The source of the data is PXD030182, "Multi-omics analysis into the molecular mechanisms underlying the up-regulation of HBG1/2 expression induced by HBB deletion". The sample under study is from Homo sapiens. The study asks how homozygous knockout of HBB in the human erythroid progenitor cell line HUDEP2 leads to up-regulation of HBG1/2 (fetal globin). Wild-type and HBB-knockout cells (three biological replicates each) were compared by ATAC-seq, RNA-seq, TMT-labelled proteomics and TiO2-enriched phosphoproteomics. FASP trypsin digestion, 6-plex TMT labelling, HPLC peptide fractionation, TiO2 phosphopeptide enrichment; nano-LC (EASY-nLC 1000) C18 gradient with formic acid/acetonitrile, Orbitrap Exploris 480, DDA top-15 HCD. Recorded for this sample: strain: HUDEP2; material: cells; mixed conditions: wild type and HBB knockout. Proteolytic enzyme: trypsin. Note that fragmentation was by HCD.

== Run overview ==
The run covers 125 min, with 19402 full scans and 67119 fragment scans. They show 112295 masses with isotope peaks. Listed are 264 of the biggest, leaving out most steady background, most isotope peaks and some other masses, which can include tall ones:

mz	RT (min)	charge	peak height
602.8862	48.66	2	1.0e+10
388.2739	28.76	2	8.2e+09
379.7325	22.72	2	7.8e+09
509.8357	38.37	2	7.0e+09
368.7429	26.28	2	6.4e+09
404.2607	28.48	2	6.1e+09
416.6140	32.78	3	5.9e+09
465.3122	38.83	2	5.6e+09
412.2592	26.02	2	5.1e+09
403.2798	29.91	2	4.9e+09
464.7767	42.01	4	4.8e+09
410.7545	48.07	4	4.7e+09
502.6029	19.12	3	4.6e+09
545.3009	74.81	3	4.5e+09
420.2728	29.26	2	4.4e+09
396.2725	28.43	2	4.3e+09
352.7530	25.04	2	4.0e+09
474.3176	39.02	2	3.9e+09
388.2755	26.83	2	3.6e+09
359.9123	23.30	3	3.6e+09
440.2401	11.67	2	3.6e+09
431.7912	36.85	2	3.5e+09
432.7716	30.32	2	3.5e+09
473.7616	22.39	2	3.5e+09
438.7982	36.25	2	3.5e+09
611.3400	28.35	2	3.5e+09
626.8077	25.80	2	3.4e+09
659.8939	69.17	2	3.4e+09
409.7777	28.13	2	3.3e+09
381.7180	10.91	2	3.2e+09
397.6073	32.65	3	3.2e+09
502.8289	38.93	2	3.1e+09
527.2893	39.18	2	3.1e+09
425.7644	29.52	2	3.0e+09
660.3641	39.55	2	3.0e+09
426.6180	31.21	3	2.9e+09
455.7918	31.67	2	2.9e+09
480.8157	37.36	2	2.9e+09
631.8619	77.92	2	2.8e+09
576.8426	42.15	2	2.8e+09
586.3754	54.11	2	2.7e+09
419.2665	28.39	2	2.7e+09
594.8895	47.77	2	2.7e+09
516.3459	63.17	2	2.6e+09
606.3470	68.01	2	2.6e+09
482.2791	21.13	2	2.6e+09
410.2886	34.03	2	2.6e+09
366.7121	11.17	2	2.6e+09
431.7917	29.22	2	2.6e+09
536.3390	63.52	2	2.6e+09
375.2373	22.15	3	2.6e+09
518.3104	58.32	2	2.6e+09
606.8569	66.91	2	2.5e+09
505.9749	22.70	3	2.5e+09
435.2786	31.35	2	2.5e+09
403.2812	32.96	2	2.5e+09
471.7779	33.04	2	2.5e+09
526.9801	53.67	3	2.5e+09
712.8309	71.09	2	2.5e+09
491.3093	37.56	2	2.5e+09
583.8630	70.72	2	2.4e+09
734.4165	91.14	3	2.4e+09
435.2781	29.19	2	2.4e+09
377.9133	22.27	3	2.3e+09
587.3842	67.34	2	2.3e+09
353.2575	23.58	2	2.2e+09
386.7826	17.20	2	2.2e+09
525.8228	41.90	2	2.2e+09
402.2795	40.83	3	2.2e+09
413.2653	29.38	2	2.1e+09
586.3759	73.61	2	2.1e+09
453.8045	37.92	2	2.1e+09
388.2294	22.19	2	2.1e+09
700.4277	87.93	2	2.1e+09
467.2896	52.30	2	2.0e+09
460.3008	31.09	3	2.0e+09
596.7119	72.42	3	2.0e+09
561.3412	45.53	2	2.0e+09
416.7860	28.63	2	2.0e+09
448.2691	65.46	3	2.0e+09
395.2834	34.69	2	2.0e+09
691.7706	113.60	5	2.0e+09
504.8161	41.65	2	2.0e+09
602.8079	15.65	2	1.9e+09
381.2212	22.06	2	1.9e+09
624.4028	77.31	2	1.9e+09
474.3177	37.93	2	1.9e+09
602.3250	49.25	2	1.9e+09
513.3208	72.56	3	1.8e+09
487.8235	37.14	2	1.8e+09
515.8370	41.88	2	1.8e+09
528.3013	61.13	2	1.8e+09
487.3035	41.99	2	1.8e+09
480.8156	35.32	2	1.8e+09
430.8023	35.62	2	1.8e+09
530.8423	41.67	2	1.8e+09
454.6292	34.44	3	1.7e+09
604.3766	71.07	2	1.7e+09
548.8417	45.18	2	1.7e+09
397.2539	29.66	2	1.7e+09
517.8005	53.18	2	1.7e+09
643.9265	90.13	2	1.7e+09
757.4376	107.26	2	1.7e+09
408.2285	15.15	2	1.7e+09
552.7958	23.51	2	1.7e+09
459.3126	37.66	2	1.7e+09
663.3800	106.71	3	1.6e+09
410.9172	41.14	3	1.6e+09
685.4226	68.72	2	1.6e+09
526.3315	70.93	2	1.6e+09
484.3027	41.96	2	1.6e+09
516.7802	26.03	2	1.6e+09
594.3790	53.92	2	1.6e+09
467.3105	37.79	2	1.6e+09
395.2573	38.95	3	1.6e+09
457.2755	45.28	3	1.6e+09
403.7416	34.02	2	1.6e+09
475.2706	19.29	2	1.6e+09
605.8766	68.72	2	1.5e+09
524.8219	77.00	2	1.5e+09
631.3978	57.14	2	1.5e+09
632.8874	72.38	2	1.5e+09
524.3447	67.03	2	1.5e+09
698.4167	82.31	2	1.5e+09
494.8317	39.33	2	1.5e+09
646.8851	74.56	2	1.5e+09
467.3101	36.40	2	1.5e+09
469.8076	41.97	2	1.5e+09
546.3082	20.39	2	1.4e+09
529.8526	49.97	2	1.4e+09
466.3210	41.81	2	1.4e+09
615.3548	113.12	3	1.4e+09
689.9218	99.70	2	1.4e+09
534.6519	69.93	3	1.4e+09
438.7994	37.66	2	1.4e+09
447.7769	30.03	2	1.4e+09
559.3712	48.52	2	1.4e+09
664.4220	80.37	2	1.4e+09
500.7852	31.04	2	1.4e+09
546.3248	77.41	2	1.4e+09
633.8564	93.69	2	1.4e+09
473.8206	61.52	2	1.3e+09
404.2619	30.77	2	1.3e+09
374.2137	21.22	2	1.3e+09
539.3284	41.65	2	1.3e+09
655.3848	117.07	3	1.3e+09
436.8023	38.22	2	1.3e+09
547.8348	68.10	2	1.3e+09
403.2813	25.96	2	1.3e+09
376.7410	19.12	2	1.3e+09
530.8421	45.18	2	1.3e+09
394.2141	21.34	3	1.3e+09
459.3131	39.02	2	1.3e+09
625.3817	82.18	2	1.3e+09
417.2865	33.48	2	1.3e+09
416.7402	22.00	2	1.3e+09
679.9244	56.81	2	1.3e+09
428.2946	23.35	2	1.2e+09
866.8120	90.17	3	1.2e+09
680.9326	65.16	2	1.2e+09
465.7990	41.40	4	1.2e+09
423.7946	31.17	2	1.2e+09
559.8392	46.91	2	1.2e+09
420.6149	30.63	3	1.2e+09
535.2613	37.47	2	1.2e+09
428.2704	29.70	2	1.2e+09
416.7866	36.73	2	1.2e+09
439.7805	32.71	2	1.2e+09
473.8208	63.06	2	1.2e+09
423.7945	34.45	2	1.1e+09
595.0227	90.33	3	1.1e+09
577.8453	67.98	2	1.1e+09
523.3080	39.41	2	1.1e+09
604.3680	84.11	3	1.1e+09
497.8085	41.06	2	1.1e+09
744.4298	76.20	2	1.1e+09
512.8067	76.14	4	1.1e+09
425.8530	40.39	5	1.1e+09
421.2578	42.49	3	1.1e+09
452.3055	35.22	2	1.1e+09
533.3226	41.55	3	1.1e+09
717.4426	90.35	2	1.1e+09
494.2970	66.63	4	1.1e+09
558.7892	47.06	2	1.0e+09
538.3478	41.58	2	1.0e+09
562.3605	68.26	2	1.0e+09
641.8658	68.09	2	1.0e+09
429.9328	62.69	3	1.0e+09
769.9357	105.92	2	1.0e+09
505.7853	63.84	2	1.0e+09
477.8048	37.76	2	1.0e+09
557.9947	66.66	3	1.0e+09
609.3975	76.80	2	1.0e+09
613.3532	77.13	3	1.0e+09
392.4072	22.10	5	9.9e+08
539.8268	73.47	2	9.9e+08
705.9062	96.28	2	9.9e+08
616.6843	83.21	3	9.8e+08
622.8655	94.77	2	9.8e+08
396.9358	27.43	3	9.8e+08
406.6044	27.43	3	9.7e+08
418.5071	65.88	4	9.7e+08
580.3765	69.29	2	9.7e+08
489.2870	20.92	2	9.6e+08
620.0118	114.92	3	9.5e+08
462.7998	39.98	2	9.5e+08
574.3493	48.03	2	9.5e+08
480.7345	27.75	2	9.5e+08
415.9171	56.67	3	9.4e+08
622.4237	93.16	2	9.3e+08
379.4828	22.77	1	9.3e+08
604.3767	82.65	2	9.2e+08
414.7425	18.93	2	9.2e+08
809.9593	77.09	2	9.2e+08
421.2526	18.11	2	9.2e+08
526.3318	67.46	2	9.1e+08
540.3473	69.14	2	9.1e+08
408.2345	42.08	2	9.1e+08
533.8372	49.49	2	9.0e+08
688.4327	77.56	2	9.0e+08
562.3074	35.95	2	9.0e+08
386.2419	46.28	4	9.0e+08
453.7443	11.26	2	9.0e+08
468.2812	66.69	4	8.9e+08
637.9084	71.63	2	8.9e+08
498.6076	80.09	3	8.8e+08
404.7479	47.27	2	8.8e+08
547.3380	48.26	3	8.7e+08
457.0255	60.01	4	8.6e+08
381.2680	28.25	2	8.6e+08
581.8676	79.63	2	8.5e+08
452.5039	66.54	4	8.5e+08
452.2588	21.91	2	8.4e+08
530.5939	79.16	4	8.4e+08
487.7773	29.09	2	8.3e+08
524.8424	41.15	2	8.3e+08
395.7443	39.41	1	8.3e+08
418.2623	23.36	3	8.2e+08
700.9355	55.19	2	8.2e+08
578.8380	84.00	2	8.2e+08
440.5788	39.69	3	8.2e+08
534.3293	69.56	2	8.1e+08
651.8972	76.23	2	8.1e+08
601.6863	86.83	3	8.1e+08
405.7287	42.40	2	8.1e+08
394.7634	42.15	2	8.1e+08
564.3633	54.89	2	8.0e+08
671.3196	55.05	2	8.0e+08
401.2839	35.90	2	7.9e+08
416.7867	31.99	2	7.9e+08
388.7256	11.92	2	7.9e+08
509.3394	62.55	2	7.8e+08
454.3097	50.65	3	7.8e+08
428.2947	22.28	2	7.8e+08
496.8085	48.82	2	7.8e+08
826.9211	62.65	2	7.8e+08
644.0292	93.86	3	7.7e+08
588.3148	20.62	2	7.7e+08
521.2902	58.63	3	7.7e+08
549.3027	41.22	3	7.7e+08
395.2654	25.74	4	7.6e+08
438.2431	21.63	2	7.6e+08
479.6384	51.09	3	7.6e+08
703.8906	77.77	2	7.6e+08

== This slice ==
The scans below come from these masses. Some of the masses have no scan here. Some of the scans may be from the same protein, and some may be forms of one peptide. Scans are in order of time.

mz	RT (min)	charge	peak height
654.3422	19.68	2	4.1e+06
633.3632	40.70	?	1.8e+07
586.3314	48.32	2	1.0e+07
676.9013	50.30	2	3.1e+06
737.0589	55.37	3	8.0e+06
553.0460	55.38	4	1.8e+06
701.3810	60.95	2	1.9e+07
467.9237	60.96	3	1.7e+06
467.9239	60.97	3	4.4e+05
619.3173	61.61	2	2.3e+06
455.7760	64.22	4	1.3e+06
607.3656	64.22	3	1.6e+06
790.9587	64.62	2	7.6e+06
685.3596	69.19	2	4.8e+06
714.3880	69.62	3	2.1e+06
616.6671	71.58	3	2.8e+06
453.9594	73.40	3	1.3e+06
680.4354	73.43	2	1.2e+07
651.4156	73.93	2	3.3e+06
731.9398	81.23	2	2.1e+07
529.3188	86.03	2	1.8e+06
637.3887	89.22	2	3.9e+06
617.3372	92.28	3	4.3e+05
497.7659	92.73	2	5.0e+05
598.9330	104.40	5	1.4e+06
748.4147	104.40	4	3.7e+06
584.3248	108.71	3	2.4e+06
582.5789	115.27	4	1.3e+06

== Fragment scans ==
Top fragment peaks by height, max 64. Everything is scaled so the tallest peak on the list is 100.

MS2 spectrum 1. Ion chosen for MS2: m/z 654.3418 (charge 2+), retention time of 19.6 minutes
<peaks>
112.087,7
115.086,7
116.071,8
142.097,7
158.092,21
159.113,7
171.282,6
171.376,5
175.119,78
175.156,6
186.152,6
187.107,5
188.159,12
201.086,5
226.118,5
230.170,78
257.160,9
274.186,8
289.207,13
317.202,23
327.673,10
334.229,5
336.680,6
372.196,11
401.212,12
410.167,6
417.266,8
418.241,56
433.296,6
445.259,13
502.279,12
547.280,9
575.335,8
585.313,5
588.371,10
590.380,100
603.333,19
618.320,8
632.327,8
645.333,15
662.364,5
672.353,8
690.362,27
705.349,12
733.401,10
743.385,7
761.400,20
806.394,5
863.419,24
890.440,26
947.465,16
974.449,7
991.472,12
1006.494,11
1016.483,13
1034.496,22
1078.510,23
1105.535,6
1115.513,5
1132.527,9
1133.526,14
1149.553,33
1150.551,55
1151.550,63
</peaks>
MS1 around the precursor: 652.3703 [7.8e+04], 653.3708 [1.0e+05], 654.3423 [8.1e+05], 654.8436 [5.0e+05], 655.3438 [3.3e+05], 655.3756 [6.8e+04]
Likeliest peptide: [+229.1629]-SQGTSAEGSVR (0.99)
From: Golgin subfamily A member 3 (GOLGA3, Q08378)
Marked peaks:
y1 +R	175.119
y2 +V	274.186
y4 +GS	418.241
y5 +E	547.280
y6 +A	618.320
y7 +S	705.349
y8 +T	806.394
y9 +G	863.419
y10 +Q	991.472
b1 +[+229.1629]-S	317.202
b2 +Q	445.259
b3 +G	502.279
b4 +T	603.333
b5 +S	690.362
b6 +A	761.400
b7 +E	890.440
b8 +G	947.465
b9 +S	1034.496
y1-NH3	158.092
y2-NH3	257.160
y4-NH3	401.212
y10-NH3	974.449
b4-H2O	585.313
b5-H2O	672.353
b6-H2O	743.385
b9-H2O	1016.483
a1	289.207
a2	417.266
a4	575.335
a5	662.364
a6	733.401
a9	1006.494
precursor-H2O²⁺	645.333
internal-SV-CO	159.113
internal-SV	187.107
internal-AE	201.086
imm R-NH3	112.087
tag ion	230.170

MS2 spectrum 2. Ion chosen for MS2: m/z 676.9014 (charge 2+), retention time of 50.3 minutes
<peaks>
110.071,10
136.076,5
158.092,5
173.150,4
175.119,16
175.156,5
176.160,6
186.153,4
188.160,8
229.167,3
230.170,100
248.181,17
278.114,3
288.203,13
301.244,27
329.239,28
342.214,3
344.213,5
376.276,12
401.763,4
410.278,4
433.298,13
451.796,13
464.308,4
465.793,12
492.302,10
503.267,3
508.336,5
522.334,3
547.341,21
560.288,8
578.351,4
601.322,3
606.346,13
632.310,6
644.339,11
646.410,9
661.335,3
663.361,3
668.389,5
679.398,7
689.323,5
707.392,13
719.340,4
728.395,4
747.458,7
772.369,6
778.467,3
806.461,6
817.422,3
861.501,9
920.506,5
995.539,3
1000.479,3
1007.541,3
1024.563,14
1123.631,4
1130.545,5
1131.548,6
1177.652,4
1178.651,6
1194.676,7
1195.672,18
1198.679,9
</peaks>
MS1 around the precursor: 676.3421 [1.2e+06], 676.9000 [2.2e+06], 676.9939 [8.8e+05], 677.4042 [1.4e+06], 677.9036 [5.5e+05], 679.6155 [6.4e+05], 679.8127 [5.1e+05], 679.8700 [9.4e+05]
Likeliest peptide: [+229.1629]-VYNTVNGK[+229.1629] (0.99)
From: WD repeat-containing protein 62 (WDR62, O43379)
Marked peaks:
y1 +K[+229.1629]	376.276
y2 +G	433.298
y3 +N	547.341
y4 +V	646.410
y5 +T	747.458
y6 +N	861.501
y7 +Y	1024.563
b1 +[+229.1629]-V	329.239
b2 +Y	492.302
b3 +N	606.346
b4 +T	707.392
b5 +V	806.461
b6 +N	920.506
y7-NH3	1007.541
a1	301.244
a2	464.308
a3	578.351
a4	679.398
a5	778.467
precursor-NH3²⁺	668.389
imm Y	136.076
tag ion	230.170

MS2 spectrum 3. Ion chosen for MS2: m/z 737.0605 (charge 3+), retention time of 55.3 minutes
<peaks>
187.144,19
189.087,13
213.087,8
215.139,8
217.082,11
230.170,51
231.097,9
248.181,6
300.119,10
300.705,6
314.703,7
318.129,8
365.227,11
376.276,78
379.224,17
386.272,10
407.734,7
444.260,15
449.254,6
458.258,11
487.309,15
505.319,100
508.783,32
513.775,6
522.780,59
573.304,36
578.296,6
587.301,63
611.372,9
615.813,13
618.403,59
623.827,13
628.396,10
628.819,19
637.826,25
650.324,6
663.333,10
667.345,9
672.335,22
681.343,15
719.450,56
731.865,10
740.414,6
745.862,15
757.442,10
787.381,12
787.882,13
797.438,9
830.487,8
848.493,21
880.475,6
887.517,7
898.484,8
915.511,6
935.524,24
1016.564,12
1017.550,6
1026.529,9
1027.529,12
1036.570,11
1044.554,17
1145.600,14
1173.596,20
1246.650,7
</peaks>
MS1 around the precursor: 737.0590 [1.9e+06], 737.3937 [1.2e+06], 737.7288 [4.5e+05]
Likeliest peptide: [+229.1629]-RLEEGTEETSETLEK[+229.1629] (0.99)
From: Golgin subfamily A member 3 (GOLGA3, Q08378)
Marked peaks:
y1 +K[+229.1629]	376.276
y2 +E	505.319
y3 +L	618.403
y4 +T	719.450
y5 +E	848.493
y6 +S	935.524
y7 +T	1036.570
b1 +[+229.1629]-R	386.272
b3 +LE	628.396
b3²⁺	314.703
b4 +E	757.442
b4²⁺	379.224
b5²⁺ +G	407.734
b6 +T	915.511
b6²⁺	458.258
b7 +E	1044.554
b7²⁺	522.780
b8 +E	1173.596
b8²⁺	587.301
b9²⁺ +T	637.826
b10²⁺ +S	681.343
b11²⁺ +E	745.862
y2-H2O	487.309
y5-H2O	830.487
b3-NH3	611.372
b4-NH3	740.414
b5-NH3	797.438
b6-NH3	898.484
b6-H2O²⁺	449.254
b7-NH3	1027.529
b7-H2O²⁺	513.775
b8-H2O²⁺	578.296
b9-H2O²⁺	628.819
b10-H2O²⁺	672.335
b12-H2O²⁺	787.381
a6	887.517
a7	1016.564
a8	1145.600
internal-TL-CO	187.144
internal-TS	189.087
internal-TE-H2O	213.087
internal-TL	215.139
internal-SE	217.082
internal-TE	231.097
internal-ETS-H2O	300.119
internal-ETS	318.129
tag ion	230.170
b12-H2O²⁺ M+1	787.882

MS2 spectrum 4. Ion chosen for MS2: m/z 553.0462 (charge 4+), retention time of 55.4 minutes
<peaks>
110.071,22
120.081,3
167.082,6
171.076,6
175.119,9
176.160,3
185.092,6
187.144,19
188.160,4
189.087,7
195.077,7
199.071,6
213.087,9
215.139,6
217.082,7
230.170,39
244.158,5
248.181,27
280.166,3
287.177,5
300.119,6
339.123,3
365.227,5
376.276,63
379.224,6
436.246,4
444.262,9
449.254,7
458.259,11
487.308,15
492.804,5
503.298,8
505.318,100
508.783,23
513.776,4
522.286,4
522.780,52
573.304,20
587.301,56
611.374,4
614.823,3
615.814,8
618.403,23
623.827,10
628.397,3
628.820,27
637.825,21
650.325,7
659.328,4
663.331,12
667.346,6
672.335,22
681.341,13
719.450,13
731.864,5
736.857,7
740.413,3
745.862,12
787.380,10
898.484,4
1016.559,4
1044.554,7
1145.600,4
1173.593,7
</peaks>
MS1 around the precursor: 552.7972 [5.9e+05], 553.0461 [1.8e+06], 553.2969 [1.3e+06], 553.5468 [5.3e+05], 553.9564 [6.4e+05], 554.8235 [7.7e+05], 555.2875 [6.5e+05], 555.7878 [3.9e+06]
The same neutral mass as scan 3, at another charge and at about the same time. Recurring here: that scan's b8²⁺, b9²⁺, b10²⁺, b11²⁺, y1, y2, y3 and y4.
Likeliest peptide: [+229.1629]-RLEEGTEETSETLEK[+229.1629] (0.99)
From: Golgin subfamily A member 3 (GOLGA3, Q08378)
Marked peaks:
y1 +K[+229.1629]	376.276
y2 +E	505.318
y3 +L	618.403
y4 +T	719.450
b3 +[+229.1629]-RLE	628.397
b4²⁺ +E	379.224
b6²⁺ +GT	458.259
b7 +E	1044.554
b7²⁺	522.780
b8 +E	1173.593
b8²⁺	587.301
b9²⁺ +T	637.825
b10²⁺ +S	681.341
b11²⁺ +E	745.862
y2-H2O	487.308
y2-H2O²⁺	244.158
b3-NH3	611.374
b4-NH3	740.413
b6-NH3	898.484
b6-H2O²⁺	449.254
b7-H2O²⁺	513.776
b9-H2O²⁺	628.820
b10-H2O²⁺	672.335
b11-H2O²⁺	736.857
b12-H2O²⁺	787.380
a7	1016.559
a8	1145.600
internal-TS-H2O	171.076
internal-TL-CO	187.144
internal-TS	189.087
internal-SE-H2O	199.071
internal-TL	215.139
internal-SE	217.082
tag ion	230.170

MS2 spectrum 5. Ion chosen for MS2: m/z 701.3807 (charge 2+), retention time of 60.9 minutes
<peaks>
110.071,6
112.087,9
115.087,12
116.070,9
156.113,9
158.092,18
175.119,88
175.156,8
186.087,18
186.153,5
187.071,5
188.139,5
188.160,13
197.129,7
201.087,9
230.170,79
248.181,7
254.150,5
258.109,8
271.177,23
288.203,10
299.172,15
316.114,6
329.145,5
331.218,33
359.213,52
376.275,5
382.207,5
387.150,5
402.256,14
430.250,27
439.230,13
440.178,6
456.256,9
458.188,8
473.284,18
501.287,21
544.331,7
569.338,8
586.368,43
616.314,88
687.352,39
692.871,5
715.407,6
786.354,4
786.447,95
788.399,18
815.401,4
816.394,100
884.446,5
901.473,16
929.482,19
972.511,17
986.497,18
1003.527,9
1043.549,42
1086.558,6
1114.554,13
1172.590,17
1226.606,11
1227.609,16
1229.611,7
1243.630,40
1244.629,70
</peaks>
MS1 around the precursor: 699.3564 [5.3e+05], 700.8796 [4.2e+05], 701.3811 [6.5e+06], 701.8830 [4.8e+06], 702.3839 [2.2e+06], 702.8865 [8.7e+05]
Likeliest peptide: [+229.1629]-EAADAELGQLR (0.99)
From: Golgin subfamily A member 3 (GOLGA3, Q08378)
Marked peaks:
y1 +R	175.119
y2 +L	288.203
y4 +GQ	473.284
y5 +L	586.368
y6 +E	715.407
y7 +A	786.447
y8 +D	901.473
y9 +A	972.511
y10 +A	1043.549
b1 +[+229.1629]-E	359.213
b2 +A	430.250
b3 +A	501.287
b4 +D	616.314
b5 +A	687.352
b6 +E	816.394
b7 +L	929.482
b8 +G	986.497
b9 +Q	1114.554
y1-NH3	158.092
y2-NH3	271.177
y4-NH3	456.256
y5-NH3	569.338
y8-NH3	884.446
a1	331.218
a2	402.256
a6	788.399
a9	1086.558
precursor-NH3²⁺	692.871
internal-GQ	186.087
internal-AD	187.071
internal-AE	201.087
internal-AAD	258.109
internal-LGQ	299.172
internal-DAE	316.114
internal-AADA	329.145
internal-ADAE	387.150
imm R-NH3	112.087
tag ion	230.170

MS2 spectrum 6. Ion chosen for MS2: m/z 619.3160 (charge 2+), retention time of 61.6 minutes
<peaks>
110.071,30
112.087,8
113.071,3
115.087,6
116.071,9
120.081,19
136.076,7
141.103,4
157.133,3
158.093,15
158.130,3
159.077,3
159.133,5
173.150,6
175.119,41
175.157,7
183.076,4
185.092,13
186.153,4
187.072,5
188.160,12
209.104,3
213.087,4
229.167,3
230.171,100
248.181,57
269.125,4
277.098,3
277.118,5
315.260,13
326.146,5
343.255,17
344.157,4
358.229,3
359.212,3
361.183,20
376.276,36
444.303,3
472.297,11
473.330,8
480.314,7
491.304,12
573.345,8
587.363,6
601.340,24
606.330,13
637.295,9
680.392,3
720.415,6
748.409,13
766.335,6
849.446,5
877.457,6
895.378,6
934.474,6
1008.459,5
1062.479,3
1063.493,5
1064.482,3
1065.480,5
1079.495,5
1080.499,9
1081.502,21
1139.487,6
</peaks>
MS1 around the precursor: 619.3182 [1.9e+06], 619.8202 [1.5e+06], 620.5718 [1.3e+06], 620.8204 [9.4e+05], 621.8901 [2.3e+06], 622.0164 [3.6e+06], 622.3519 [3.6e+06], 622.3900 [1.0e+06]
Likeliest peptide: [+229.1629]-LEEFEGER (0.99)
From: Golgin subfamily A member 3 (GOLGA3, Q08378)
Marked peaks:
y1 +R	175.119
y3 +GE	361.183
y5 +FE	637.295
y6 +E	766.335
y7 +E	895.378
b1 +[+229.1629]-L	343.255
b2 +E	472.297
b3 +E	601.340
b4 +F	748.409
b5 +E	877.457
b6 +G	934.474
y1-NH3	158.093
y3-NH3	344.157
a1	315.260
a2	444.303
a3	573.345
a4	720.415
imm R-NH3	112.087
imm F	120.081
tag ion	230.171

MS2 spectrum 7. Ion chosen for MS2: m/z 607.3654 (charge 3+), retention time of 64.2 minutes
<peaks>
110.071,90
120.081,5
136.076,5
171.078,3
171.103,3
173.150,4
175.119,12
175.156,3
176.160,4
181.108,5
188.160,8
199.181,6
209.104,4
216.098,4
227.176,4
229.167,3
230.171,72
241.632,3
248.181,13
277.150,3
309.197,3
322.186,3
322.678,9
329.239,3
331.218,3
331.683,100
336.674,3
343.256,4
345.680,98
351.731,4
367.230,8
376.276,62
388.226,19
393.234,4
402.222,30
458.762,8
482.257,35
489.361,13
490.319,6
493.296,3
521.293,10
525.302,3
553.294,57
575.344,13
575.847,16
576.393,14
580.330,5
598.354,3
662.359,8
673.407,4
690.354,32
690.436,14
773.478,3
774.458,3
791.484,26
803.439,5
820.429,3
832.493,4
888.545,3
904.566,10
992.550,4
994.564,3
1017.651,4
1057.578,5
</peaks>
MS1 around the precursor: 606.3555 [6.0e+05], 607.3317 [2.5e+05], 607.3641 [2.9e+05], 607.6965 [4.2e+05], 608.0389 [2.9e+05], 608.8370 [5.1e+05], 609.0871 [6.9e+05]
Likeliest peptide: [+229.1629]-HDAHLLITNSIK[+229.1629] (0.99)
From: AP-1 complex subunit gamma-like 2 (AP1G2, O75843)
Marked peaks:
y1 +K[+229.1629]	376.276
y2 +I	489.361
y3 +S	576.393
y4 +N	690.436
y5 +T	791.484
y6 +I	904.566
y7 +L	1017.651
b1 +[+229.1629]-H	367.230
b2 +D	482.257
b2²⁺	241.632
b3 +A	553.294
b3²⁺	277.150
b4 +H	690.354
b4²⁺	345.680
b5 +L	803.439
b5²⁺	402.222
b6²⁺ +L	458.762
y4-NH3	673.407
y5-H2O	773.478
y5-NH3	774.458
b4-H2O²⁺	336.674
a3	525.302
a4	662.359
internal-AH-CO	181.108
internal-LL-CO	199.181
internal-AH	209.104
internal-TN	216.098
internal-LL	227.176
internal-AHL	322.186
imm H	110.071
tag ion	230.171

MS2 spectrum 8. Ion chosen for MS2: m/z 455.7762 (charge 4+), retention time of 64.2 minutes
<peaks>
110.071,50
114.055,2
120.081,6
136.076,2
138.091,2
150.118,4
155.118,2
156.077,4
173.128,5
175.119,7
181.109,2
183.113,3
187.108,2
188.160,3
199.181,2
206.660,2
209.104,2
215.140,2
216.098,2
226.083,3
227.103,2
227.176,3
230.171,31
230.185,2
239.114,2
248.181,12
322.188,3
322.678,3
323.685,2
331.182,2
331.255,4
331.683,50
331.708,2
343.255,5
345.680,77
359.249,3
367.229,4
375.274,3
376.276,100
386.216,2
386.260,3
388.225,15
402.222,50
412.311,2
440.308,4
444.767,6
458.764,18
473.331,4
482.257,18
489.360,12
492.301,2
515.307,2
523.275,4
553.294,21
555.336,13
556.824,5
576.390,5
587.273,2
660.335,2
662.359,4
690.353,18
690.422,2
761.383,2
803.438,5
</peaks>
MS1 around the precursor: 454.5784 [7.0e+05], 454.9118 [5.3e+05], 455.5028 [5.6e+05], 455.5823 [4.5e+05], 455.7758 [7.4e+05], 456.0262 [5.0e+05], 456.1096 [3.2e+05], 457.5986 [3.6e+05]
Same neutral mass as scan 7, at another charge and at about the same time. The peaks in common include that scan's b4, b4²⁺, b5, b5²⁺, b6²⁺, y1, y2 and y3.
Likeliest peptide: [+229.1629]-HDAHLLITNSIK[+229.1629] (0.99)
From: AP-1 complex subunit gamma-like 2 (AP1G2, O75843)
Marked peaks:
y1 +K[+229.1629]	376.276
y2 +I	489.360
y3 +S	576.390
b1 +[+229.1629]-H	367.229
b2 +D	482.257
b3 +A	553.294
b4 +H	690.353
b4²⁺	345.680
b5 +L	803.438
b5²⁺	402.222
b6²⁺ +L	458.764
b7²⁺ +I	515.307
y1-NH3	359.249
b8-H2O²⁺	556.824
a4	662.359
internal-AH-CO	181.109
internal-LL-CO	199.181
internal-AH	209.104
internal-IT	215.140
internal-TN	216.098
internal-LL	227.176
internal-AHL	322.188
imm H	110.071
tag ion	230.171

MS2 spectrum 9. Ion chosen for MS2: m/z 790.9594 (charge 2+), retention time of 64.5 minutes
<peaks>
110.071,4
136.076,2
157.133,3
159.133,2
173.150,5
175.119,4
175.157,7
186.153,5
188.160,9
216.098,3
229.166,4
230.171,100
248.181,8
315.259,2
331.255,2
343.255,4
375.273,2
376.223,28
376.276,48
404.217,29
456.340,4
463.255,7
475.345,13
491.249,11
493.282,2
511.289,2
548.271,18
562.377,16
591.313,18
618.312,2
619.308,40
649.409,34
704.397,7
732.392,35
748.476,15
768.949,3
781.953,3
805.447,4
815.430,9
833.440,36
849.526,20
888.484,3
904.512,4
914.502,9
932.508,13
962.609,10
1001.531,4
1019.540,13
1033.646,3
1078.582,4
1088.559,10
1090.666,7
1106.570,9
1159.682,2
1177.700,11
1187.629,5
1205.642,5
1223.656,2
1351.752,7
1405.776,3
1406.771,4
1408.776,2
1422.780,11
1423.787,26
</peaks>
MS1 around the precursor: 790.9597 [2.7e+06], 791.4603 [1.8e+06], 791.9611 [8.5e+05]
Likeliest peptide: [+229.1629]-C[+71.0371]SGALTVSSVK[+229.1629] (0.90)
From: NBAS subunit of NRZ tethering complex (NBAS, A2RRP1)
Marked peaks:
y1 +K[+229.1629]	376.276
y2 +V	475.345
y3 +S	562.377
y4 +S	649.409
y5 +V	748.476
y6 +T	849.526
y7 +L	962.609
y8 +A	1033.646
y9 +G	1090.666
y10 +S	1177.700
b1 +[+229.1629]-C[+71.0371]	404.217
b2 +S	491.249
b3 +G	548.271
b4 +A	619.308
b5 +L	732.392
b6 +T	833.440
b7 +V	932.508
b8 +S	1019.540
b9 +S	1106.570
b10 +V	1205.642
y10-H2O	1159.682
b6-H2O	815.430
b7-H2O	914.502
b8-H2O	1001.531
b9-H2O	1088.559
b10-H2O	1187.629
a1	376.223
a2	463.255
a4	591.313
a5	704.397
a6	805.447
a7	904.512
a9	1078.582
precursor-H2O²⁺	781.953
internal-SGA	216.098
tag ion	230.171

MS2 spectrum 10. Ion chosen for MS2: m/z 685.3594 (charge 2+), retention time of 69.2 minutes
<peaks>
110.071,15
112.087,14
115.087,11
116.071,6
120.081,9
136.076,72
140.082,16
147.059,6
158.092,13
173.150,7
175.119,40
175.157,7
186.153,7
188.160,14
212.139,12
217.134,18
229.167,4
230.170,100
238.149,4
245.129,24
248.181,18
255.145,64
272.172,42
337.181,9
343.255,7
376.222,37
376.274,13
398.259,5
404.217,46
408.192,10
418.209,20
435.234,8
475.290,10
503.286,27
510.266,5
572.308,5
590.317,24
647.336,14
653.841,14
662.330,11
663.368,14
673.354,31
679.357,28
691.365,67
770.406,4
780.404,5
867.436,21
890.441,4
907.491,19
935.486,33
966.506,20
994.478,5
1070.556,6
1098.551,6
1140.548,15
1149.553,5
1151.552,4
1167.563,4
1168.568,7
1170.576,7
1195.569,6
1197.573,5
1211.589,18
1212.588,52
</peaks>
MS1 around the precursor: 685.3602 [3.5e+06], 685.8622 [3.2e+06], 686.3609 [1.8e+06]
Likeliest peptide: [+229.1629]-C[+71.0371]VSTPFYPR (0.90)
From: NBAS subunit of NRZ tethering complex (NBAS, A2RRP1)
Marked peaks:
y1 +R	175.119
y2 +P	272.172
y3 +Y	435.234
y5 +PF	679.357
y6 +T	780.404
y7 +S	867.436
y8 +V	966.506
b1 +[+229.1629]-C[+71.0371]	404.217
b2 +V	503.286
b3 +S	590.317
b4 +T	691.365
b6 +PF	935.486
b7 +Y	1098.551
y1-NH3	158.092
y2-NH3	255.145
y3-NH3	418.209
y5-NH3	662.330
b3-H2O	572.308
b4-H2O	673.354
b5-H2O	770.406
a1	376.222
a2	475.290
a4	663.368
a6	907.491
a7	1070.556
internal-PF-CO	217.134
internal-PF	245.129
internal-PFY	408.192
imm R-NH3	112.087
imm F	120.081
imm Y	136.076
tag ion	230.170

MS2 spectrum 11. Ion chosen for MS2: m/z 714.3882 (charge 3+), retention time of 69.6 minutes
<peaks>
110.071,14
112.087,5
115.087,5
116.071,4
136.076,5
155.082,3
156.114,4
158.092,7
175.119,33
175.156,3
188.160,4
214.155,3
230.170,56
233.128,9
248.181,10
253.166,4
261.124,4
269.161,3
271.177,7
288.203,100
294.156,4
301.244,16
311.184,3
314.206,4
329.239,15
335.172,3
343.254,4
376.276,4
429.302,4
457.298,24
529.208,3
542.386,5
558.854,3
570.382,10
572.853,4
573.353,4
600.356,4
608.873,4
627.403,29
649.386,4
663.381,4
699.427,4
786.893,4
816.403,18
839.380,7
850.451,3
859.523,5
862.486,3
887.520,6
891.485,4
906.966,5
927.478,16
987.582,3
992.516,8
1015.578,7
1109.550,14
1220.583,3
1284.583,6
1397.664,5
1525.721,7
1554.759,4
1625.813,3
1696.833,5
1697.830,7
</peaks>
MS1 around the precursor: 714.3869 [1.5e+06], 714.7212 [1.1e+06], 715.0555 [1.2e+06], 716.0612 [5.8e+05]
Likeliest peptide: [+229.1629]-VQLGPYQPGRPAAC[+71.0371]DLR (0.90)
From: FERM domain-containing protein 8 (FRMD8, Q9BZ67)
Marked peaks:
y1 +R	175.119
y2 +L	288.203
y7	816.403
y16²⁺	906.966
b1 +[+229.1629]-V	329.239
b2 +Q	457.298
b3 +L	570.382
b4 +G	627.403
b6 +PY	887.520
b7 +Q	1015.578
b10²⁺ +PGR	663.381
b15²⁺	927.478
y1-NH3	158.092
y2-NH3	271.177
y10-NH3	1109.550
y14-NH3	1554.759
a1	301.244
a2	429.302
a3	542.386
a6	859.523
a7	987.582
internal-GP	155.082
internal-PY-CO	233.128
internal-PY	261.124
internal-PGR	311.184
internal-PAAC[+71.0371]D	529.208
imm R-NH3	112.087
imm Y	136.076
tag ion	230.170

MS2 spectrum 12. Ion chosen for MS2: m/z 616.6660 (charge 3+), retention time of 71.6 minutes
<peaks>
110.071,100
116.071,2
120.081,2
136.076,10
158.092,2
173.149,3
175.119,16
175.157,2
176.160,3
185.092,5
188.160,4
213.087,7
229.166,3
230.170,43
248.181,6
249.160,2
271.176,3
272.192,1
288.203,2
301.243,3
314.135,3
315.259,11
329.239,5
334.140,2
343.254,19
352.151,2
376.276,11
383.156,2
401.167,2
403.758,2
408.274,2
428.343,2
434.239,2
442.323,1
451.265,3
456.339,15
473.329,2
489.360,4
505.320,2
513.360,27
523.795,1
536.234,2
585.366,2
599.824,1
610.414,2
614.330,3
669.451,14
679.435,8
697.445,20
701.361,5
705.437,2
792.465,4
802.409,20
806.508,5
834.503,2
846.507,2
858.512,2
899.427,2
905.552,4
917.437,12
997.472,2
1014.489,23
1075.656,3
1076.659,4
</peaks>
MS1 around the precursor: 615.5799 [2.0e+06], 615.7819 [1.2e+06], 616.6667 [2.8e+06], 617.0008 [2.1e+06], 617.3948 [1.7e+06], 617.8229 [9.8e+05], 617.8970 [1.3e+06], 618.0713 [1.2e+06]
Likeliest peptide: [+229.1629]-ILGPSHPDTSYYIR (0.99)
From: Protein fem-1 homolog C (FEM1C, Q96JP0) (or a close relative)
Marked peaks:
y1 +R	175.119
y2 +I	288.203
y3 +Y	451.265
y4 +Y	614.330
y5 +S	701.361
y6 +T	802.409
y7 +D	917.437
y8 +P	1014.489
b1 +[+229.1629]-I	343.254
b2 +L	456.339
b3 +G	513.360
b4 +P	610.414
b5 +S	697.445
b6 +H	834.503
b8²⁺ +PD	523.795
y1-NH3	158.092
y2-NH3	271.176
y3-NH3	434.239
y7-H2O	899.427
y8-NH3	997.472
b5-H2O	679.435
a1	315.259
a2	428.343
a5	669.451
a6	806.508
internal-PS	185.092
internal-PD	213.087
internal-PDT	314.135
internal-TSY-H2O	334.140
internal-TSY	352.151
internal-PDTS	401.167
imm H	110.071
imm Y	136.076
tag ion	230.170

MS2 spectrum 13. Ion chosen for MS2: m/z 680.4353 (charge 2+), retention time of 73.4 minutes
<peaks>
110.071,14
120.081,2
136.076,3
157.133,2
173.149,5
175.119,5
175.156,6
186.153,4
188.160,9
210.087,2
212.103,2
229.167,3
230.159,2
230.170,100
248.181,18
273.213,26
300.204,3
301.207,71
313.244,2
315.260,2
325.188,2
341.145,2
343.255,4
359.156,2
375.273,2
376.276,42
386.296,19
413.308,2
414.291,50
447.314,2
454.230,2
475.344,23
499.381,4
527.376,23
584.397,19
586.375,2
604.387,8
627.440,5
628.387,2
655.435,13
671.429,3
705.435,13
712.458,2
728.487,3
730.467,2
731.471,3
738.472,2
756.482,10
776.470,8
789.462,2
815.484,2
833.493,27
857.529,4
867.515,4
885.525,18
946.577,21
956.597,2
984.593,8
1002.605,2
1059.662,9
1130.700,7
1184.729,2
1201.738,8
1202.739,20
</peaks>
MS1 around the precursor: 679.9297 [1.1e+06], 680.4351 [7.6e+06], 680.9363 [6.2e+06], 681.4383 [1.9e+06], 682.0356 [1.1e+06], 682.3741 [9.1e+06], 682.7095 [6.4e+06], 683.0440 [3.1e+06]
Likeliest peptide: [+229.1629]-AILGATEVK[+229.1629] (0.99)
From: Plasma alpha-L-fucosidase (FUCA2, Q9BTY2)
Marked peaks:
y1 +K[+229.1629]	376.276
y2 +V	475.344
y3 +E	604.387
y4 +T	705.435
y5 +A	776.470
y6 +G	833.493
y7 +L	946.577
y8 +I	1059.662
b1 +[+229.1629]-A	301.207
b2 +I	414.291
b3 +L	527.376
b4 +G	584.397
b5 +A	655.435
b6 +T	756.482
b7 +E	885.525
b8 +V	984.593
y3-H2O	586.375
y6-H2O	815.484
b6-H2O	738.472
b7-H2O	867.515
a1	273.213
a2	386.296
a3	499.381
a5	627.440
a6	728.487
a7	857.529
a8	956.597
precursor-H2O²⁺	671.429
internal-GATE	359.156
tag ion	230.170

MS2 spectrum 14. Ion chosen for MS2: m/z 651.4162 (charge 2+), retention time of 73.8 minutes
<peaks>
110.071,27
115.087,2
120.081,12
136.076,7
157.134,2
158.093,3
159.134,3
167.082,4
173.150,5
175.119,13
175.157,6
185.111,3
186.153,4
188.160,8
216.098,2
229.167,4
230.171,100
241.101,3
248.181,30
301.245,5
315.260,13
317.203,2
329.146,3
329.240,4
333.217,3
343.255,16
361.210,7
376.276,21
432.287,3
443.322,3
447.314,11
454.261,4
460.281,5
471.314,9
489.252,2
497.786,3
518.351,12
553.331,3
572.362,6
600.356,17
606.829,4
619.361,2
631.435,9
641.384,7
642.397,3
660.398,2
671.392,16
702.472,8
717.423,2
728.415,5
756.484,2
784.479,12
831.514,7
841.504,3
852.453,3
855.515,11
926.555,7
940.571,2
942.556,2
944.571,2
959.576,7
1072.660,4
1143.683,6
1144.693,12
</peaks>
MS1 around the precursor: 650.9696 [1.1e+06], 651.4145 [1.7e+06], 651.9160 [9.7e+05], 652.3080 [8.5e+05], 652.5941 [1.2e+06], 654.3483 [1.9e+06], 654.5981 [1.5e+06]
Likeliest peptide: [+229.1629]-LQEALAAK[+229.1629] (0.99)
From: Golgin subfamily A member 3 (GOLGA3, Q08378)
Marked peaks:
y1 +K[+229.1629]	376.276
y2 +A	447.314
y3 +A	518.351
y4 +L	631.435
y5 +A	702.472
y6 +E	831.514
y7 +Q	959.576
b1 +[+229.1629]-L	343.255
b2 +Q	471.314
b3 +E	600.356
b4 +A	671.392
b5 +L	784.479
b6 +A	855.515
b7 +A	926.555
a1	315.260
a2	443.322
a3	572.362
a5	756.484
internal-QEA	329.146
tag ion	230.171

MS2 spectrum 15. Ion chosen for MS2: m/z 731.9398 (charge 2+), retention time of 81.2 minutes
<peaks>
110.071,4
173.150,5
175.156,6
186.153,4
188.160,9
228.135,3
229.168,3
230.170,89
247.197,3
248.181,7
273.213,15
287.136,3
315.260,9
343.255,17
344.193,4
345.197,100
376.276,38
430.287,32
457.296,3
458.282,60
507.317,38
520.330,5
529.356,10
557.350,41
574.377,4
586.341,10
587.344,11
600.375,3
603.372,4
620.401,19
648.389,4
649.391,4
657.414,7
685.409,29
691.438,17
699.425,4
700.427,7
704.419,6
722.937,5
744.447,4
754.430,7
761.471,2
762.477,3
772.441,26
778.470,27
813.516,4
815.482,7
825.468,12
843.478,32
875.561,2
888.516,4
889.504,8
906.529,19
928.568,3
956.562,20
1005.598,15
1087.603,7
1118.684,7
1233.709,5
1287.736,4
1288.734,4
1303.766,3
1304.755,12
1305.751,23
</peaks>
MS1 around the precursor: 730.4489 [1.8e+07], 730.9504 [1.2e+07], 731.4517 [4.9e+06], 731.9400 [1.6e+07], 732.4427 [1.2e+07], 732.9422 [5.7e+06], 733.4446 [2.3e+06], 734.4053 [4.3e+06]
Likeliest peptide: [+229.1629]-DIVQSAIMK[+229.1629] (0.99)
From: NBAS subunit of NRZ tethering complex (NBAS, A2RRP1)
Marked peaks:
y1 +K[+229.1629]	376.276
y2 +M	507.317
y3 +I	620.401
y4 +A	691.438
y5 +S	778.470
y6 +Q	906.529
y7 +V	1005.598
y8 +I	1118.684
b1 +[+229.1629]-D	345.197
b2 +I	458.282
b3 +V	557.350
b4 +Q	685.409
b5 +S	772.441
b6 +A	843.478
b7 +I	956.562
b8 +M	1087.603
y3-NH3	603.372
y6-H2O	888.516
y6-NH3	889.504
b5-H2O	754.430
b6-H2O	825.468
a2	430.287
a3	529.356
a4	657.414
a5	744.447
a6	815.482
a7	928.568
precursor-H2O²⁺	722.937
internal-VQ	228.135
internal-QSA	287.136
tag ion	230.170
Another precursor seems to contribute: [+229.1629]-DLQLLQGSK[+229.1629] (2+, m/z 730.45): y3 520.330, b3 586.341, y4 648.389, b4 699.425, y5 761.471

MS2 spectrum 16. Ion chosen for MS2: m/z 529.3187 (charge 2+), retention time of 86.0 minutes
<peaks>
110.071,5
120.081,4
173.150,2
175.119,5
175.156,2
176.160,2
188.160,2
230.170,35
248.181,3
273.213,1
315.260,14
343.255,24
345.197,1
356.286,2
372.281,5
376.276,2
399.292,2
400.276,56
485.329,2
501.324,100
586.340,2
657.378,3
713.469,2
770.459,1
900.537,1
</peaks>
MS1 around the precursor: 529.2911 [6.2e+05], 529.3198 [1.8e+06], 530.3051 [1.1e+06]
Likeliest peptide: not identified

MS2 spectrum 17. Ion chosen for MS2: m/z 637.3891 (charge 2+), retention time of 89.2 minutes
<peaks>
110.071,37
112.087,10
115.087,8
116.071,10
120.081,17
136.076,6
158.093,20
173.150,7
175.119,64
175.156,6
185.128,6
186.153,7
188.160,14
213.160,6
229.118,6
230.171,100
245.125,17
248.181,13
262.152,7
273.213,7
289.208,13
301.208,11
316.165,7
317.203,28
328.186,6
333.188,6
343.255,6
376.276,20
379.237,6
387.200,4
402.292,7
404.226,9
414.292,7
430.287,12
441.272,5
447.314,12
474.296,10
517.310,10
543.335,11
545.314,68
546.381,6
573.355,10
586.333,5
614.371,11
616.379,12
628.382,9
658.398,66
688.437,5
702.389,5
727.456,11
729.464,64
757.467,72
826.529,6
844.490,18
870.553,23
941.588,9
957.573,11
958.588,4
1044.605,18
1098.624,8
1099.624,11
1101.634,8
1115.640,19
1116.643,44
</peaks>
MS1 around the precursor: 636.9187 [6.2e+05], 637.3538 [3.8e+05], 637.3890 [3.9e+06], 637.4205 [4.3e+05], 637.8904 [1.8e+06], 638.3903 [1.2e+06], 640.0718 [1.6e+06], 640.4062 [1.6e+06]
Likeliest peptide: [+229.1629]-SIDLVLAASR (0.99)
From: NBAS subunit of NRZ tethering complex (NBAS, A2RRP1)
Marked peaks:
y1 +R	175.119
y2 +S	262.152
y3 +A	333.188
y4 +A	404.226
y5 +L	517.310
y6 +V	616.379
y7 +L	729.464
y8 +D	844.490
y9 +I	957.573
b1 +[+229.1629]-S	317.203
b2 +I	430.287
b3 +D	545.314
b4 +L	658.398
b5 +V	757.467
b6 +L	870.553
b7 +A	941.588
y1-NH3	158.093
y2-NH3	245.125
y3-NH3	316.165
y4-NH3	387.200
a1	289.208
a2	402.292
precursor-H2O²⁺	628.382
internal-LA	185.128
internal-LV	213.160
internal-ID	229.118
internal-DLV	328.186
internal-IDLV	441.272
imm R-NH3	112.087
tag ion	230.171

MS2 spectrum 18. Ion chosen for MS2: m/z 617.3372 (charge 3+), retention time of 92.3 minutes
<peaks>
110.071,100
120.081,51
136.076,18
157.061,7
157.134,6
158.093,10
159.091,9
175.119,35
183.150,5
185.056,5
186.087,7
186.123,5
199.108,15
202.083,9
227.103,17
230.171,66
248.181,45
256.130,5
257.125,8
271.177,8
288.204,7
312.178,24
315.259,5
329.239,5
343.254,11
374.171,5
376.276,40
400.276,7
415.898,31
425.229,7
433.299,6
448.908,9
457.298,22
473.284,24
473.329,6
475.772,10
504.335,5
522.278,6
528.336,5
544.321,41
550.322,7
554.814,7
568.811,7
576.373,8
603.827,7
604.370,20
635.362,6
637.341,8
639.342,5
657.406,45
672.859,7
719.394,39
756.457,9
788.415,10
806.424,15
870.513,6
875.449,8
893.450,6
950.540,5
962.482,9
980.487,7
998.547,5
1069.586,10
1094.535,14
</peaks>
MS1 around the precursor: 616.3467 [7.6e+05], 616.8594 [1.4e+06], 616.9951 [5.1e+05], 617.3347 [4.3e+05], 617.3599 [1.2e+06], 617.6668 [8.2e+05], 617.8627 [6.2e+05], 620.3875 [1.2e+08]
Likeliest peptide: not identified

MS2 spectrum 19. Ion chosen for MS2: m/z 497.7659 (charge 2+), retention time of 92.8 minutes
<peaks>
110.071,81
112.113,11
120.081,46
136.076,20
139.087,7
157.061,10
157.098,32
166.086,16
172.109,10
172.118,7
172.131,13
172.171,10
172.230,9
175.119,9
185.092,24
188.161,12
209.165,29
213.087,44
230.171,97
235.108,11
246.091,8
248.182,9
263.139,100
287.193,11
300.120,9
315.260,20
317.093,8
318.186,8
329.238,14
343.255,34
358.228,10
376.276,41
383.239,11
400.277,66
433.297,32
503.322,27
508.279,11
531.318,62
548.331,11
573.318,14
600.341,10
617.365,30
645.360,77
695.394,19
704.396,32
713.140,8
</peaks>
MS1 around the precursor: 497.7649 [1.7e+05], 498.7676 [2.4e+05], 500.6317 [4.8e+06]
Likeliest peptide: [+229.1629]-LGMNSPF (0.95)
From: Transmembrane protein 94 (TMEM94, Q12767)
Marked peaks:
y1 +F	166.086
y2 +P	263.139
b1 +[+229.1629]-L	343.255
b2 +G	400.277
b3 +M	531.318
b4 +N	645.360
a1	315.260
a3	503.322
a4	617.365
imm F	120.081
tag ion	230.171

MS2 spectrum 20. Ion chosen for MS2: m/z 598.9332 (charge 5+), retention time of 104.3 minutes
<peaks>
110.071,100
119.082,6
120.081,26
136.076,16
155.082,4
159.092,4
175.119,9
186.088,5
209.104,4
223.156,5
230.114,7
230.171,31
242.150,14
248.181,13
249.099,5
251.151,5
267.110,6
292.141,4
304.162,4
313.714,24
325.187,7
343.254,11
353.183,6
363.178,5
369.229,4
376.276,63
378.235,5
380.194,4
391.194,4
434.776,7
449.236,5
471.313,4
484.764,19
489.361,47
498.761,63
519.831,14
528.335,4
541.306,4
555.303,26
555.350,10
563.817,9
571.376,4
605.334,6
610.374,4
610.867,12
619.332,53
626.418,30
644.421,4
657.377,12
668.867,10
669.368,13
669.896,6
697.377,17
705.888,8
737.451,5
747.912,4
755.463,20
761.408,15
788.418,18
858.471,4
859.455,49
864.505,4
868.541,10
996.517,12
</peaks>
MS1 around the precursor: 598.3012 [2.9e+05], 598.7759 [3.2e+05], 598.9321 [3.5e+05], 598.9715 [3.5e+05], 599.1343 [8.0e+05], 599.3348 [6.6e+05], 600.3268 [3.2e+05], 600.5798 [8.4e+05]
Likeliest peptide: [+229.1629]-LQGEMAHIQVGQMTQAGLLEHLK[+229.1629] (0.99)
From: Golgin subfamily A member 3 (GOLGA3, Q08378)
Marked peaks:
y1 +K[+229.1629]	376.276
y2 +L	489.361
y3 +H	626.418
y3²⁺	313.714
y4 +E	755.463
y4²⁺	378.235
y5 +L	868.541
y5²⁺	434.776
y7²⁺ +GL	519.831
y8²⁺ +A	555.350
y10²⁺ +TQ	669.896
b1 +[+229.1629]-L	343.254
b2 +Q	471.313
b3 +G	528.335
b4 +E	657.377
b5 +M	788.418
b6 +A	859.455
b7 +H	996.517
b7²⁺	498.761
b8²⁺ +I	555.303
b9²⁺ +Q	619.332
b10²⁺ +V	668.867
b11²⁺ +G	697.377
b12²⁺ +Q	761.408
y4-H2O	737.451
y4-H2O²⁺	369.229
y9-H2O²⁺	610.374
y9-NH3²⁺	610.867
internal-QG	186.088
internal-AH	209.104
internal-HI-CO	223.156
internal-TQ	230.114
internal-IQ	242.150
internal-EH-H2O	249.099
internal-HI	251.151
internal-EH	267.110
internal-LEH	380.194
imm H	110.071
tag ion	230.171
b10²⁺ M+1	669.368

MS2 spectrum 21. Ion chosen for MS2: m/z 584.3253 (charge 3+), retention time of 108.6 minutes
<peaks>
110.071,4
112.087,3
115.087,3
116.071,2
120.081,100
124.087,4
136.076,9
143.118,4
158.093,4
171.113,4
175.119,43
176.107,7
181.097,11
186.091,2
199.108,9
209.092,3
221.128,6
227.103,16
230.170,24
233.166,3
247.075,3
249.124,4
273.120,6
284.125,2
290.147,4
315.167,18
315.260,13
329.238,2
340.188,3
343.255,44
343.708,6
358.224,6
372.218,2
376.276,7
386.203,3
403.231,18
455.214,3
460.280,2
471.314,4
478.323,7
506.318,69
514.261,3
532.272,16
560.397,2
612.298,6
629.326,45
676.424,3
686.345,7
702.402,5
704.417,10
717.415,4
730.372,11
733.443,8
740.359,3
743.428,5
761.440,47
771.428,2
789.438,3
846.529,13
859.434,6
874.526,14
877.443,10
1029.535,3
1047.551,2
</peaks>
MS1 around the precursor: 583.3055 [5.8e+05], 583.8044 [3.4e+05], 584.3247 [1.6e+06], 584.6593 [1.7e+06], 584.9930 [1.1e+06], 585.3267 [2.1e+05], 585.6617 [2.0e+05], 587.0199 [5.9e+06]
Likeliest peptide: [+229.1629]-IYPTGLFTPELDR (0.99)
From: Cytochrome b5 reductase 4 (CYB5R4, Q7L1T6)
Marked peaks:
y1 +R	175.119
y2 +D	290.147
y3 +L	403.231
y4 +E	532.272
y5 +P	629.326
y5²⁺	315.167
y6 +T	730.372
y7 +F	877.443
y9 +GL	1047.551
b1 +[+229.1629]-I	343.255
b2 +Y	506.318
b4 +PT	704.417
b5 +G	761.440
b6 +L	874.526
y1-NH3	158.093
y2-NH3	273.120
y3-NH3	386.203
y4-H2O	514.261
y5-NH3	612.298
y7-H2O	859.434
y9-H2O	1029.535
b5-H2O	743.428
a1	315.260
a2	478.323
a4	676.424
a5	733.443
a6	846.529
internal-GL-CO	143.118
internal-GL	171.113
internal-PT-H2O	181.097
internal-PT	199.108
internal-PE-H2O	209.092
internal-FT-CO	221.128
internal-PE	227.103
internal-FT	249.124
internal-PEL	340.188
internal-PELD	455.214
imm R-NH3	112.087
imm F	120.081
imm Y	136.076
tag ion	230.170

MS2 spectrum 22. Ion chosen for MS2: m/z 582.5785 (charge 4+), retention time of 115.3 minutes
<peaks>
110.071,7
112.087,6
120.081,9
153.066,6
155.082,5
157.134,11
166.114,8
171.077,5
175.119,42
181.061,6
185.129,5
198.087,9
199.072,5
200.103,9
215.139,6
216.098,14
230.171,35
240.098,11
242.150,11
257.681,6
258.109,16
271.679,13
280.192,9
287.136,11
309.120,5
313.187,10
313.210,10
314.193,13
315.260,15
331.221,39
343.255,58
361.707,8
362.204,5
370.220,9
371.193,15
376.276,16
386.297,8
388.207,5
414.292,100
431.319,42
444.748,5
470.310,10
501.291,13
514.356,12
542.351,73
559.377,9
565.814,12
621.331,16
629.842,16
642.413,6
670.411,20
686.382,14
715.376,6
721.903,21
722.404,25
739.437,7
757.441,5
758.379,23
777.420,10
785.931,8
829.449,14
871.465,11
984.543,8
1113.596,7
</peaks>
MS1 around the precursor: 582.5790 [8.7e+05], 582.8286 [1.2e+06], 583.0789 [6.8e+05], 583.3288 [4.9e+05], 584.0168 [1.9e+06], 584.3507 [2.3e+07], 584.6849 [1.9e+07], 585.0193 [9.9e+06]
Likeliest peptide: [+229.1629]-LAQQSQALQELISELDRR (0.99)
From: E3 ubiquitin-protein ligase TRIM21 (TRIM21, P19474)
Marked peaks:
y1 +R	175.119
y2 +R	331.221
y2²⁺	166.114
y6²⁺	388.207
y7²⁺ +I	444.748
y8²⁺ +L	501.291
y9²⁺ +E	565.814
y10²⁺ +Q	629.842
y11²⁺ +L	686.382
y12²⁺ +A	721.903
y13²⁺ +Q	785.931
y14²⁺ +S	829.449
b1 +[+229.1629]-L	343.255
b2 +A	414.292
b3 +Q	542.351
b4 +Q	670.411
b5 +S	757.441
y2-H2O	313.210
y2-NH3	314.193
y6-NH3	758.379
y7-NH3	871.465
y8-NH3	984.543
y9-NH3	1113.596
y10-NH3²⁺	621.331
y13-NH3²⁺	777.420
b5-H2O	739.437
a1	315.260
a2	386.297
a3	514.356
a4	642.413
internal-AL-CO	157.134
internal-AL	185.129
internal-QS-H2O	198.087
internal-AQ	200.103
internal-QS	216.098
internal-QE-H2O	240.098
internal-LQ	242.150
internal-QE	258.109
internal-SQA	287.136
internal-QAL	313.187
internal-LQE	371.193
imm R-NH3	112.087
tag ion	230.171
y12²⁺ M+1	722.404

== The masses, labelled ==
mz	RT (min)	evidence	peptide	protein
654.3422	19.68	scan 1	[+229.1629]-SQGTSAEGSVR	GOLGA3
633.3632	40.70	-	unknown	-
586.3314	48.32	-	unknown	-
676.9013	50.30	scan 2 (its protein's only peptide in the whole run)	[+229.1629]-VYNTVNGK[+229.1629]	WDR62 (rests on one peptide)
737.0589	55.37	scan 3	[+229.1629]-RLEEGTEETSETLEK[+229.1629]	GOLGA3
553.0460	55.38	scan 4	[+229.1629]-RLEEGTEETSETLEK[+229.1629]	GOLGA3
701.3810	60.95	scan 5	[+229.1629]-EAADAELGQLR	GOLGA3
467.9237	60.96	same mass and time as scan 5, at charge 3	[+229.1629]-EAADAELGQLR	GOLGA3
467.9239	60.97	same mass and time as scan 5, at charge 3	[+229.1629]-EAADAELGQLR	GOLGA3
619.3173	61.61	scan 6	[+229.1629]-LEEFEGER	GOLGA3
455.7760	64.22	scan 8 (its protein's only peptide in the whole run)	[+229.1629]-HDAHLLITNSIK[+229.1629]	AP1G2 (rests on one peptide)
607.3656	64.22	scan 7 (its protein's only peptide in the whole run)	[+229.1629]-HDAHLLITNSIK[+229.1629]	AP1G2 (rests on one peptide)
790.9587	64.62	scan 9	[+229.1629]-C[+71.0371]SGALTVSSVK[+229.1629]	NBAS
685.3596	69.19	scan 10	[+229.1629]-C[+71.0371]VSTPFYPR	NBAS
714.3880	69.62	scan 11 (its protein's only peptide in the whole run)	[+229.1629]-VQLGPYQPGRPAAC[+71.0371]DLR	FRMD8 (rests on one peptide)
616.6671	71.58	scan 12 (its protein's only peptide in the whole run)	[+229.1629]-ILGPSHPDTSYYIR	FEM1C (or a close relative) (rests on one peptide)
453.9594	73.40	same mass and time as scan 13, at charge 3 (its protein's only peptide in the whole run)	[+229.1629]-AILGATEVK[+229.1629]	FUCA2 (rests on one peptide)
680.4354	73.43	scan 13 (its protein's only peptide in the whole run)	[+229.1629]-AILGATEVK[+229.1629]	FUCA2 (rests on one peptide)
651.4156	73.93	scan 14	[+229.1629]-LQEALAAK[+229.1629]	GOLGA3
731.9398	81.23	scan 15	[+229.1629]-DIVQSAIMK[+229.1629]	NBAS
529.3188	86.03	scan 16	unknown	-
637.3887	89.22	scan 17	[+229.1629]-SIDLVLAASR	NBAS
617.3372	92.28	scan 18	unknown	-
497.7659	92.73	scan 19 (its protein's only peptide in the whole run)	[+229.1629]-LGMNSPF	TMEM94 (rests on one peptide)
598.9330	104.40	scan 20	[+229.1629]-LQGEMAHIQVGQMTQAGLLEHLK[+229.1629]	GOLGA3
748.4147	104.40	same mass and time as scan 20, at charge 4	[+229.1629]-LQGEMAHIQVGQMTQAGLLEHLK[+229.1629]	GOLGA3
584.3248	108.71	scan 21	[+229.1629]-IYPTGLFTPELDR	CYB5R4
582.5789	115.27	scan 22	[+229.1629]-LAQQSQALQELISELDRR	TRIM21

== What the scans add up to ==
- Scans 1, 3, 4, 5, 6, 14 and 20: 6 peptides of Golgin subfamily A member 3 (GOLGA3, Q08378). These scans cover residues 107-117, 592-614, 674-681, 798-812 and 1010-1028 of its 1498 residues.
- Scans 9, 10, 15 and 17: 4 peptides of NBAS subunit of NRZ tethering complex (NBAS, A2RRP1). These scans cover residues 406-416, 1170-1179, 2035-2043 and 2303-2311 of its 2371 residues.